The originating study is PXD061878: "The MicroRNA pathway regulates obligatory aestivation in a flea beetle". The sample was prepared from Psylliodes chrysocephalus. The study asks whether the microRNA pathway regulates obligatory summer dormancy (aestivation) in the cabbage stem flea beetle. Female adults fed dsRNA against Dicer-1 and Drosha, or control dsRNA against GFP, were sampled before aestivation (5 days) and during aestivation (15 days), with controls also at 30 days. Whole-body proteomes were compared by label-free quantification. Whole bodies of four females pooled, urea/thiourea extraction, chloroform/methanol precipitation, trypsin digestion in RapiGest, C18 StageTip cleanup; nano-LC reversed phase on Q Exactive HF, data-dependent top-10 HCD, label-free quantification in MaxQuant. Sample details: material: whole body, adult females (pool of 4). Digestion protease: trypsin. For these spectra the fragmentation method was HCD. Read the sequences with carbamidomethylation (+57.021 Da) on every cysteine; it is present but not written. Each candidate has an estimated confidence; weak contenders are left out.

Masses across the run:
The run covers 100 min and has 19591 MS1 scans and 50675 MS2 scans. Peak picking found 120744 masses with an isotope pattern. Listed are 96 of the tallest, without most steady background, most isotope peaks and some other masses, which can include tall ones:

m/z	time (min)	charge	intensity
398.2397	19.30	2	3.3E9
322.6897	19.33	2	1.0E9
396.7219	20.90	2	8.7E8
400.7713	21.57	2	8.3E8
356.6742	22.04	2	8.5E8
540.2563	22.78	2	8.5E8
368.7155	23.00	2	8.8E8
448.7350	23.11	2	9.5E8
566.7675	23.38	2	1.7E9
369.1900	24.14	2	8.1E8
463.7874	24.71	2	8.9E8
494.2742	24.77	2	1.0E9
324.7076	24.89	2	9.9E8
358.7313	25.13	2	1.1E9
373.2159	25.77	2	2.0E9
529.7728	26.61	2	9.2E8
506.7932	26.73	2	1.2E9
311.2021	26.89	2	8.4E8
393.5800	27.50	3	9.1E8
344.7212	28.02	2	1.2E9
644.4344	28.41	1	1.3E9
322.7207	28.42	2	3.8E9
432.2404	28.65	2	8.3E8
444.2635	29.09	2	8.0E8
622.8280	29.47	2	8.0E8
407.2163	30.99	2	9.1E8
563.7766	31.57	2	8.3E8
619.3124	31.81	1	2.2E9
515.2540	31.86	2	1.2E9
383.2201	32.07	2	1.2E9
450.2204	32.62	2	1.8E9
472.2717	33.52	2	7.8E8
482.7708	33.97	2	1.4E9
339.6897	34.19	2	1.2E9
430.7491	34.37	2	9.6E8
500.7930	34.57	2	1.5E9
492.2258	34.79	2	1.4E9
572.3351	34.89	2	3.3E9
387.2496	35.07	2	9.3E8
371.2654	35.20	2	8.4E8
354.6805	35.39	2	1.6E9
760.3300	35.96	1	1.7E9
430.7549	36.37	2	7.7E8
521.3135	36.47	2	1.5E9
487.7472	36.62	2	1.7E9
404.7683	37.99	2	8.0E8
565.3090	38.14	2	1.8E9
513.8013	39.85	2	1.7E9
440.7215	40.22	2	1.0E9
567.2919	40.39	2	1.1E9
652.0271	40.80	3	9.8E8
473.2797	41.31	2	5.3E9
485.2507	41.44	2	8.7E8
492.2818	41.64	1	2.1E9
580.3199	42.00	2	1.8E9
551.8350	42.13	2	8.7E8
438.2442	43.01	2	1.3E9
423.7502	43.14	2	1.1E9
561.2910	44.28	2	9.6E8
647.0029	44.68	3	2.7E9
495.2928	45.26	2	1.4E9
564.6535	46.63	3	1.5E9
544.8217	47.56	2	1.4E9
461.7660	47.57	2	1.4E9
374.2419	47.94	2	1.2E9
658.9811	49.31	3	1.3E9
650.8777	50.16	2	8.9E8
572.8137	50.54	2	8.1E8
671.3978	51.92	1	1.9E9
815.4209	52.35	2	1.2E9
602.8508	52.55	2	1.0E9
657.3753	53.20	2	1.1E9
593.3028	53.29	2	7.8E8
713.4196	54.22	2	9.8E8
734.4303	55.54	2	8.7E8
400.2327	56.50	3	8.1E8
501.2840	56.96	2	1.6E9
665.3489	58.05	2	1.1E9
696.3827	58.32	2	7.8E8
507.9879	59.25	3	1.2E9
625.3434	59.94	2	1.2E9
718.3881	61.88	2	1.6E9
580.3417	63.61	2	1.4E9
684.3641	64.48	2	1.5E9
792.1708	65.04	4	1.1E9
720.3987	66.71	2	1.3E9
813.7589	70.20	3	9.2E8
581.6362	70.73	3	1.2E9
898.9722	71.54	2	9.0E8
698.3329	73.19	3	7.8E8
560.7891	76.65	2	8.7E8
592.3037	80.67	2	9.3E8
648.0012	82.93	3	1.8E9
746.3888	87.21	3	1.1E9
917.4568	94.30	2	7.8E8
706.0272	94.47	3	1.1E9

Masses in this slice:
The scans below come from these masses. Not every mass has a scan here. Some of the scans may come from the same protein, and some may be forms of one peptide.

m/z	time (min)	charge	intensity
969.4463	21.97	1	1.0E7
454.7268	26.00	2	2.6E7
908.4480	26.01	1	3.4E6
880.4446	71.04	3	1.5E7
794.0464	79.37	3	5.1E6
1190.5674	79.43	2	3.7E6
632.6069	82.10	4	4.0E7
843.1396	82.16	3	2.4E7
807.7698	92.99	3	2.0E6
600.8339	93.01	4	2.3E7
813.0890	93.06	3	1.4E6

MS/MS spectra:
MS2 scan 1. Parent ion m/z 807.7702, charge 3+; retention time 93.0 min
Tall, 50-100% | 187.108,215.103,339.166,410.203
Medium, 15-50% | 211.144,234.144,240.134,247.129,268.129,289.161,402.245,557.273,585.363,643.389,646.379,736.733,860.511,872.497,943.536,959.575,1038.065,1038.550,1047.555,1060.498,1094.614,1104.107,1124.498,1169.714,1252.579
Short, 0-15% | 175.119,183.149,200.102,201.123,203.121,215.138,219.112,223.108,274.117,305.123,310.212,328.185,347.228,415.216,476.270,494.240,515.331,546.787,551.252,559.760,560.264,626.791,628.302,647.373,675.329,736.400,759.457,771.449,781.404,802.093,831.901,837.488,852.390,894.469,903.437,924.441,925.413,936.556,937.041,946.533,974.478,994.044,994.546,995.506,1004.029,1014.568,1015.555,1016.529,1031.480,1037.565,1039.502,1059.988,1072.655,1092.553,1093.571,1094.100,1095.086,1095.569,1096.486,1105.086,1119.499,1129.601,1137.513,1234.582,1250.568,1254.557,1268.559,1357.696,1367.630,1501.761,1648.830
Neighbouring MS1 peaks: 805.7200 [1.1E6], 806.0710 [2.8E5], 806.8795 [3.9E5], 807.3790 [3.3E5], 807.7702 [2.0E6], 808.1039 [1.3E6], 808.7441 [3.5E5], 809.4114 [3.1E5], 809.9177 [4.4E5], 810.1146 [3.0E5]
Labelled peaks: 187.108 is a2, 215.103 is b2, 1169.714 is y11, 1047.555 is y19(2+), 1038.550 is y19-18(2+), 1252.579 is b11, 1104.107 is y20(2+), 860.511 is y8, 234.144 is y2, 646.379 is y6, 585.363 is y11(2+), 959.575 is y9, 1124.498 is b10, 736.733 is y20(3+) iso1, 211.144 is int. PL, 1129.601 is b21-17(2+), 1095.569 is y20-17(2+), 328.185 is b3, 183.149 is int. PL-28, 347.228 is y3, 759.457 is y7, 201.123 is int. LS, 1095.086 is y20-18(2+), 626.791 is b11(2+), 1096.486 is a10, 675.329 is b12(2+), 736.400 is y20(3+), 802.093 is precursor-17(3+), 1004.029 is y18(2+), 310.212 is int. PLV, 946.533 is y17(2+), 1072.655 is y10, 476.270 is y4, 215.138 is int. TI, 781.404 is b14(2+), 200.102 is int. AQ, 415.216 is b4, 1234.582 is b11-18
First choice: DVLSDAQEMLKPLVTIGLEISK plus a sodium ion in place of a proton (+21.982 Da), site not determined
Posterior probability: 0.90
Runners-up: none in contention
Protein: phosphoglucomutase (alpha-D-glucose-1,6-bisphosphate-dependent) (PSYICH_LOCUS15297, A0A9P0GIZ6)

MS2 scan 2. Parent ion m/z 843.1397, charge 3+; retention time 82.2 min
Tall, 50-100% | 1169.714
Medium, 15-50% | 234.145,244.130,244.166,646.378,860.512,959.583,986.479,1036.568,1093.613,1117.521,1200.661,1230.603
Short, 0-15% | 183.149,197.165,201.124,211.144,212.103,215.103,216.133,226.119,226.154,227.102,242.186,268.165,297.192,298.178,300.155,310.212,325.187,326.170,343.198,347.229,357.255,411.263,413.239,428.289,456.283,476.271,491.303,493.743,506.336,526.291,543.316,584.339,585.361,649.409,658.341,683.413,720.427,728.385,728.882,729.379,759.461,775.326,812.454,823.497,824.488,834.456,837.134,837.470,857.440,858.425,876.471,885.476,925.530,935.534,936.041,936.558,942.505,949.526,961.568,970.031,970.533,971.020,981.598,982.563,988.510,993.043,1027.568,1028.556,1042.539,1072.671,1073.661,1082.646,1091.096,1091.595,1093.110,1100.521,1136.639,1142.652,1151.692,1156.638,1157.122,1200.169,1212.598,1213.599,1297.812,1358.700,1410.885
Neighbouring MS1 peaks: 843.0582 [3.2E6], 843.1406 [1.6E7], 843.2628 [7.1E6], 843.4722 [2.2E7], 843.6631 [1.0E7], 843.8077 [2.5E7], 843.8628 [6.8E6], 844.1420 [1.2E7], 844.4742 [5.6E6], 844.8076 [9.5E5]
Against scan 1, the neutral mass is about 106.11 Da heavier. Recurring here: scan 1's y4, y6, y7, y8, y9, y10, y11 and y11(2+). Shifted by that mass, divided by the ion's charge: scan 1's b10 to 1230.603 (b11 here), b11 to 1358.700 (b12 here), b12(2+) to 728.385 (b13(2+) here), b14(2+) to 834.456 (b15(2+) here).
Labelled peaks: 1169.714 is y11, 1230.603 is b11, 234.145 is y2, 1117.521 is b10, 986.479 is b9, 860.512 is y8, 1200.661 is y22(2+) iso1, 1093.613 is y20(2+) iso1, 646.378 is y6, 1036.568 is y19(2+), 959.583 is y9, 244.130 is b2, 456.283 is b4, 585.361 is y11(2+), 347.229 is y3, 1093.110 is y20(2+), 211.144 is int. PL, 343.198 is b3, 837.470 is precursor-17(3+), 183.149 is int. PL-28, 649.409 is y12(2+), 226.119 is b2-18, 242.186 is int. LK, 1200.169 is y22(2+), 658.341 is b6, 1297.812 is y12, 1142.652 is y21(2+), 759.461 is y7, 1091.595 is b20(2+) iso1, 857.440 is b8, 936.041 is y17(2+) iso1, 729.379 is b7, 310.212 is int. PLV, 325.187 is b3-18, 1358.700 is b12, 476.271 is y4, 970.533 is b18(2+) iso1, 493.743 is b9(2+), 935.534 is y17(2+), 1213.599 is b11-18 iso1, 227.102 is b2-17, 326.170 is b3-17, 226.154 is int. KP, 1212.598 is b11-18, 993.043 is y18(2+), 1072.671 is y10, 1091.096 is b20(2+), 411.263 is int. PLVT, 216.133 is a2, 428.289 is a4, 543.316 is b5, 1027.568 is y19-18(2+), 834.456 is b15(2+), 728.882 is b13(2+) iso1, 201.124 is int. LS, 837.134 is precursor-18(3+), 526.291 is b5-17, 1410.885 is y13, 728.385 is b13(2+), 970.031 is b18(2+), 413.239 is int. IGLE, 876.471 is b16-17(2+), 215.103 is int. DV, 300.155 is int. GLE
First choice: KDVLSDAQEMLKPLVTIGLEISK
Posterior probability: 0.99
Runners-up: none in contention
Protein: phosphoglucomutase (alpha-D-glucose-1,6-bisphosphate-dependent) (PSYICH_LOCUS15297, A0A9P0GIZ6)

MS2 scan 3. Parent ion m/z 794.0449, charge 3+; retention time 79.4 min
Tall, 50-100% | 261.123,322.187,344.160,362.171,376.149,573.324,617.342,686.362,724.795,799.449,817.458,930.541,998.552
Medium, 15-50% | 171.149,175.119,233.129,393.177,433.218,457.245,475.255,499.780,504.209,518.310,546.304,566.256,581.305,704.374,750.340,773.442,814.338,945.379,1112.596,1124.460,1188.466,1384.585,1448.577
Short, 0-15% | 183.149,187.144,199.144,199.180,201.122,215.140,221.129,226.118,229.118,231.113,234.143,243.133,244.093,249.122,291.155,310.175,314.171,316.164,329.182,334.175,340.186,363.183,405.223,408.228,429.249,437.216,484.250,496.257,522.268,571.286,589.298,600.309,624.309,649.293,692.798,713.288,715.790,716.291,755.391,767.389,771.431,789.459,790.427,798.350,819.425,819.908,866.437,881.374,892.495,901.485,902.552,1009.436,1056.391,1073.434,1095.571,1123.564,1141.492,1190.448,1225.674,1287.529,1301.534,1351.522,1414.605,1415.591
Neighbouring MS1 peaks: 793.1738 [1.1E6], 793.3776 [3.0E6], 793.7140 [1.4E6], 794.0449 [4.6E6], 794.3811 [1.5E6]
Labelled peaks: 1124.460 is y8-17, 171.149 is a2, 314.171 is b3, 755.391 is b7, 1009.436 is y7-17, 496.257 is y3, 1301.534 is y9, 310.175 is y2, 199.144 is b2, 1414.605 is y10, 624.309 is y4, 866.437 is y6, 1141.492 is y8
First choice: VVDIVDNPLLCDCELQWYK via the M+1 peak
Posterior probability: 0.50
Runners-up: VVDIVDN[+0.9840]PLLCDCELQWYK, 0.35; other, 0.15
Protein: LRRCT domain-containing protein (PSYICH_LOCUS11682, A0A9P0GCH7)

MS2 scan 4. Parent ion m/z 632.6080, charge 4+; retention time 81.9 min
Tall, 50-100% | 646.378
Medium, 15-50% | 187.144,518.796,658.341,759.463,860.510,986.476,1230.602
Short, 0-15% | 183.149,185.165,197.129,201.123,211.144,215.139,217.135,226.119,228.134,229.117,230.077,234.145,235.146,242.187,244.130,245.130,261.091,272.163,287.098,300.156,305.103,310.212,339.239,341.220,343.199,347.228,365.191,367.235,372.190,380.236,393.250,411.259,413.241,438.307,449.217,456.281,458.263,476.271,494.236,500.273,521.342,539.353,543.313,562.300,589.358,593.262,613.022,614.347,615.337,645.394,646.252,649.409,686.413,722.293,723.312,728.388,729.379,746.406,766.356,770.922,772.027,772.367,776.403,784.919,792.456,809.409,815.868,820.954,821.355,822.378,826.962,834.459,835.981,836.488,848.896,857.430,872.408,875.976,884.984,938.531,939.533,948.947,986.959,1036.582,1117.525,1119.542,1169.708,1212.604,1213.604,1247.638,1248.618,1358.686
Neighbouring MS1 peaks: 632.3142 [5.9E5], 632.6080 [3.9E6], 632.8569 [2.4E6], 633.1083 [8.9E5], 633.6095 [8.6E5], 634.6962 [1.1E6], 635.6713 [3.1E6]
Same neutral mass as scan 2, in a different charge state and at about the same time. Shared peaks include that scan's y3, y4, y6, y7, y8, y11, y12(2+) and y19(2+).
Labelled peaks: 646.378 is y6, 187.144 is int. TI-28, 860.510 is y8, 759.463 is y7, 658.341 is b6, 1230.602 is b11, 986.476 is b9, 784.919 is b14(2+), 234.145 is y2, 476.271 is y4, 1169.708 is y11, 347.228 is y3, 300.156 is int. GLE, 211.144 is int. PL, 729.379 is b7, 438.307 is int. KPLV, 875.976 is b16-18(2+), 215.139 is int. TI, 456.281 is b4, 310.212 is int. PLV, 589.358 is y5, 884.984 is b16(2+), 201.123 is int. LS, 183.149 is int. PL-28, 857.430 is b8, 1117.525 is b10, 834.459 is b15(2+), 217.135 is int. ML-28, 836.488 is y15(2+) iso1, 380.236 is y7(2+), 339.239 is int. LKP, 543.313 is b5, 343.199 is b3, 413.241 is int. IGLE, 835.981 is y15(2+), 242.187 is int. LK, 649.409 is y12(2+), 244.130 is b2, 245.130 is int. ML, 728.388 is b13(2+), 458.263 is y4-18, 365.191 is b7(2+), 1036.582 is y19(2+), 411.259 is int. PLVT, 1213.604 is b11-18 iso1, 1212.604 is b11-18, 272.163 is b5(2+), 261.091 is int. EM, 197.129 is int. TI-18, 1358.686 is b12, 226.119 is b2-18, 776.403 is b14-17(2+)
First choice: KDVLSDAQEMLKPLVTIGLEISK
Posterior probability: 0.99
Runners-up: none in contention
Protein: phosphoglucomutase (alpha-D-glucose-1,6-bisphosphate-dependent) (PSYICH_LOCUS15297, A0A9P0GIZ6)

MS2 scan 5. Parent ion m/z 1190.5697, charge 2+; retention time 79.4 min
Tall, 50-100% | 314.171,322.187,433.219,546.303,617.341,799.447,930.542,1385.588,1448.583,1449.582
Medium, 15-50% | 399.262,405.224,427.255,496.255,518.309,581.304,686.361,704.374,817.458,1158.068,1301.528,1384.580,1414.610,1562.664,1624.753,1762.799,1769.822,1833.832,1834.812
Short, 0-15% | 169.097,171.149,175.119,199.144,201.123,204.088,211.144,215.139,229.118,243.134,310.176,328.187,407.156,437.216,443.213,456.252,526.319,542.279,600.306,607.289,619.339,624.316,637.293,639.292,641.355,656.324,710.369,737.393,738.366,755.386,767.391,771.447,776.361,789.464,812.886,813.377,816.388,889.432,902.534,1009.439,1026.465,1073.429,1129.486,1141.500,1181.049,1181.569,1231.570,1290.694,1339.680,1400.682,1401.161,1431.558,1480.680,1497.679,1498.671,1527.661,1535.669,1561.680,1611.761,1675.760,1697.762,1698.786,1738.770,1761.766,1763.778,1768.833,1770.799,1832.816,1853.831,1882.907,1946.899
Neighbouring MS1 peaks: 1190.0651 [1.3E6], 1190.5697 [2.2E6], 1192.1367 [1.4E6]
Labelled peaks: 314.171 is b3, 1624.753 is y12, 427.255 is b4, 1301.528 is y9, 399.262 is a4, 496.255 is y3, 1414.610 is y10, 310.176 is y2, 1853.831 is y14, 624.316 is y4, 199.144 is b2, 812.886 is y12(2+), 641.355 is b6, 1026.465 is y7, 1141.500 is y8, 737.393 is y5, 1181.569 is precursor-17(2+), 526.319 is b5, 1009.439 is y7-17, 738.366 is b7-17, 171.149 is a2, 1738.770 is y13, 755.386 is b7, 607.289 is y4-17, 1181.049 is precursor-18(2+)
First choice: VVDIVDNPLLCDCELQWYK via the M+1 peak
Posterior probability: 0.99
Runners-up: none in contention
Protein: LRRCT domain-containing protein (PSYICH_LOCUS11682, A0A9P0GCH7)

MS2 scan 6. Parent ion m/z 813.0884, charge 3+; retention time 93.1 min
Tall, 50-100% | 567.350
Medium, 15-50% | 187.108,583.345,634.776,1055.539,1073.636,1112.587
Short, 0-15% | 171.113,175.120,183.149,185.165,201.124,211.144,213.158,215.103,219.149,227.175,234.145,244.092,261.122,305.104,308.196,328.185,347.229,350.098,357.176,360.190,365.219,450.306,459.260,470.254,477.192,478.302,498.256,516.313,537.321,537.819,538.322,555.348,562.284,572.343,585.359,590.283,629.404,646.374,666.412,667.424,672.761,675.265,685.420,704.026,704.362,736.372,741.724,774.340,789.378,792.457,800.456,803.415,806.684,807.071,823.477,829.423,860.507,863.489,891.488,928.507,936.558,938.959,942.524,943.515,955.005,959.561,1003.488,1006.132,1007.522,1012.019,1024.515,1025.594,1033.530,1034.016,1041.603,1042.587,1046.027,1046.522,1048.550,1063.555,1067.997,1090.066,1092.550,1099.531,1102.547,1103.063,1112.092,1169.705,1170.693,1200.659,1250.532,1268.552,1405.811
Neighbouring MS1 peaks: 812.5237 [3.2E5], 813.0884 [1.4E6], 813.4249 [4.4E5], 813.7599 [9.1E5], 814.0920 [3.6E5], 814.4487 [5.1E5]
Labelled peaks: 187.108 is a2, 634.776 is b11(2+), 1055.539 is y19(2+), 1112.587 is y20(2+) iso1, 215.103 is b2, 1046.522 is y19-18(2+), 741.724 is y20(3+), 234.145 is y2, 1112.092 is y20(2+), 1046.027 is b19(2+), 1169.705 is y11, 1012.019 is y18(2+), 328.185 is b3, 959.561 is y9, 1103.063 is y20-18(2+), 789.378 is b14(2+), 585.359 is y11(2+), 704.362 is y19(3+) iso1, 347.229 is y3, 860.507 is y8, 646.374 is y6, 704.026 is y19(3+), 1268.552 is b11, 1102.547 is b20(2+), 1250.532 is b11-18
First choice: DVLSDAQEMLKPLVTIGLEISK, carrying a calcium ion in place of two protons (+37.947 Da) at an undetermined site
Posterior probability: 0.40
Runners-up: other, 0.60
Protein: phosphoglucomutase (alpha-D-glucose-1,6-bisphosphate-dependent) (PSYICH_LOCUS15297, A0A9P0GIZ6), if the peptide is right

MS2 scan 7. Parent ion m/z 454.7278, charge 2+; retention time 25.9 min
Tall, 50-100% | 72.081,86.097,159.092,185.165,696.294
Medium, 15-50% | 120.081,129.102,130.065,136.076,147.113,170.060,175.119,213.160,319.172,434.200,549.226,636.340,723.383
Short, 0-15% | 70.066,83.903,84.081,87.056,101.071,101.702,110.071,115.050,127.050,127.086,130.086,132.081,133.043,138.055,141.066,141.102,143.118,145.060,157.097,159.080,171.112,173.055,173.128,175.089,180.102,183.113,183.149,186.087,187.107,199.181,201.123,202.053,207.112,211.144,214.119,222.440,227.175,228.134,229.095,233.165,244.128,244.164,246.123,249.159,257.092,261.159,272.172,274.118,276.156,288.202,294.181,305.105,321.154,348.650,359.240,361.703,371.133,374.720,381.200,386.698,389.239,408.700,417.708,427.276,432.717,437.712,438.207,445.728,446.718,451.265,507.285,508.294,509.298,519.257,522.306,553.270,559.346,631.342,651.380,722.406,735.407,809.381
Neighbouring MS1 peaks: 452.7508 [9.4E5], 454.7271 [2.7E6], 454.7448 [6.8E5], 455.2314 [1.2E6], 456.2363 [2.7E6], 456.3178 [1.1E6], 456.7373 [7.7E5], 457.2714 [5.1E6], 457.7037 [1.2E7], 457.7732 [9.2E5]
Labelled peaks: 185.165 is a2, 86.097 is imm L/I, 72.081 is imm V, 696.294 is y6, 213.160 is b2, 120.081 is imm F, 319.172 is y3, 175.119 is y1, 549.226 is y5, 434.200 is y4, 233.165 is int. LF-28, 127.050 is int. GS-18, 173.055 is int. DG, 348.650 is y6(2+), 809.381 is y7, 261.159 is int. LF, 145.060 is int. GS
First choice: VLFDDGSR
Posterior probability: 0.99
Runners-up: none in contention
Protein: phosphoglucomutase (alpha-D-glucose-1,6-bisphosphate-dependent) (PSYICH_LOCUS15297, A0A9P0GIZ6)

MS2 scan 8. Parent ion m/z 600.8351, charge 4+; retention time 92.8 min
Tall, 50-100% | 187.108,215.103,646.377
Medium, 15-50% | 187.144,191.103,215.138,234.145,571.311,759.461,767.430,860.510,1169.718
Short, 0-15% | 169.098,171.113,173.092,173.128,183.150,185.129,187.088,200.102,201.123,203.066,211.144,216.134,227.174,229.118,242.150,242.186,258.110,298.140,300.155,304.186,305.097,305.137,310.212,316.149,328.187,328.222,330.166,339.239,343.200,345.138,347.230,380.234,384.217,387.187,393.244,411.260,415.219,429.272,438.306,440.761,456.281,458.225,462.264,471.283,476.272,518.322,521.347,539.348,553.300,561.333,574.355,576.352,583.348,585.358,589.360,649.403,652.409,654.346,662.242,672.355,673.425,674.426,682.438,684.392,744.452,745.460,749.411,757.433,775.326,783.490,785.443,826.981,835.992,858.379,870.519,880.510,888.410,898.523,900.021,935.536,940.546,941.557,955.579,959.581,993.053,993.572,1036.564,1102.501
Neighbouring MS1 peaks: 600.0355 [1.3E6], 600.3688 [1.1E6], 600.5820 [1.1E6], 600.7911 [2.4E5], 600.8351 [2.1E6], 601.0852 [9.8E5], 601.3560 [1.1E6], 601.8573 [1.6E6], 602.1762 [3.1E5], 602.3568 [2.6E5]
Labelled peaks: 187.108 is a2, 646.377 is y6, 215.103 is b2, 860.510 is y8, 187.144 is int. TI-28, 215.138 is int. TI, 759.461 is y7, 234.145 is y2, 1169.718 is y11, 201.123 is int. LS, 347.230 is y3, 589.360 is y5, 476.272 is y4, 171.113 is int. IG, 310.212 is int. PLV, 328.187 is b3, 300.155 is int. GLE, 211.144 is int. PL, 183.150 is int. PL-28, 835.992 is y15(2+), 316.149 is int. LSD, 649.403 is y12(2+), 200.102 is int. AQ, 438.306 is int. KPLV, 173.128 is int. LS-28, 387.187 is int. LSDA, 858.379 is b8, 380.234 is y7(2+), 1036.564 is y19(2+), 242.186 is int. LK, 411.260 is int. PLVT, 993.053 is y18(2+), 203.066 is int. SD, 1102.501 is b10, 959.581 is y9, 298.140 is int. LSD-18, 339.239 is int. LKP, 585.358 is y11(2+), 471.283 is y9-18(2+), 258.110 is int. QE, 415.219 is b4, 826.981 is y15-18(2+), 216.134 is y2-18, 935.536 is y17(2+), 900.021 is y16(2+), 576.352 is y11-18(2+), 330.166 is int. EIS
First choice: DVLSDAQEMLKPLVTIGLEISK via the M+1 peak
Posterior probability: 0.99
Runners-up: none in contention
Protein: phosphoglucomutase (alpha-D-glucose-1,6-bisphosphate-dependent) (PSYICH_LOCUS15297, A0A9P0GIZ6)

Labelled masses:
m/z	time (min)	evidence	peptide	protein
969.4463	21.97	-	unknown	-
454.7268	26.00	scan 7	VLFDDGSR	phosphoglucomutase (alpha-D-glucose-1,6-bisphosphate-dependent) (A0A9P0GIZ6)
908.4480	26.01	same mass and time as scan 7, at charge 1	VLFDDGSR	phosphoglucomutase (alpha-D-glucose-1,6-bisphosphate-dependent) (A0A9P0GIZ6)
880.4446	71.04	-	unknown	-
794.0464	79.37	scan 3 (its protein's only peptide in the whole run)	VVDIVDNPLLCDCELQWYK via the M+1 peak (uncertain)	LRRCT domain-containing protein (A0A9P0GCH7) (rests on one peptide)
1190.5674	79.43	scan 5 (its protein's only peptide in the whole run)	VVDIVDNPLLCDCELQWYK via the M+1 peak	LRRCT domain-containing protein (A0A9P0GCH7) (rests on one peptide)
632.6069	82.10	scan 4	KDVLSDAQEMLKPLVTIGLEISK	phosphoglucomutase (alpha-D-glucose-1,6-bisphosphate-dependent) (A0A9P0GIZ6)
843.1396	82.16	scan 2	KDVLSDAQEMLKPLVTIGLEISK	phosphoglucomutase (alpha-D-glucose-1,6-bisphosphate-dependent) (A0A9P0GIZ6)
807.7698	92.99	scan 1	DVLSDAQEMLKPLVTIGLEISK with a sodium ion in place of a proton (+21.982 Da); the site is not settled	phosphoglucomutase (alpha-D-glucose-1,6-bisphosphate-dependent) (A0A9P0GIZ6)
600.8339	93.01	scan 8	DVLSDAQEMLKPLVTIGLEISK via the M+1 peak	phosphoglucomutase (alpha-D-glucose-1,6-bisphosphate-dependent) (A0A9P0GIZ6)
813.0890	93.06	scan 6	DVLSDAQEMLKPLVTIGLEISK with a calcium ion in place of two protons (+37.947 Da) (unlocalised) (only a guess)	phosphoglucomutase (alpha-D-glucose-1,6-bisphosphate-dependent) (A0A9P0GIZ6), if the peptide is right

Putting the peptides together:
- Scans 1, 2, 4, 7 and 8: 3 peptides of phosphoglucomutase (alpha-D-glucose-1,6-bisphosphate-dependent) (PSYICH_LOCUS15297, A0A9P0GIZ6). These scans cover residues 495-502 and 527-549 of its 563 residues. Scan 6 may belong here too.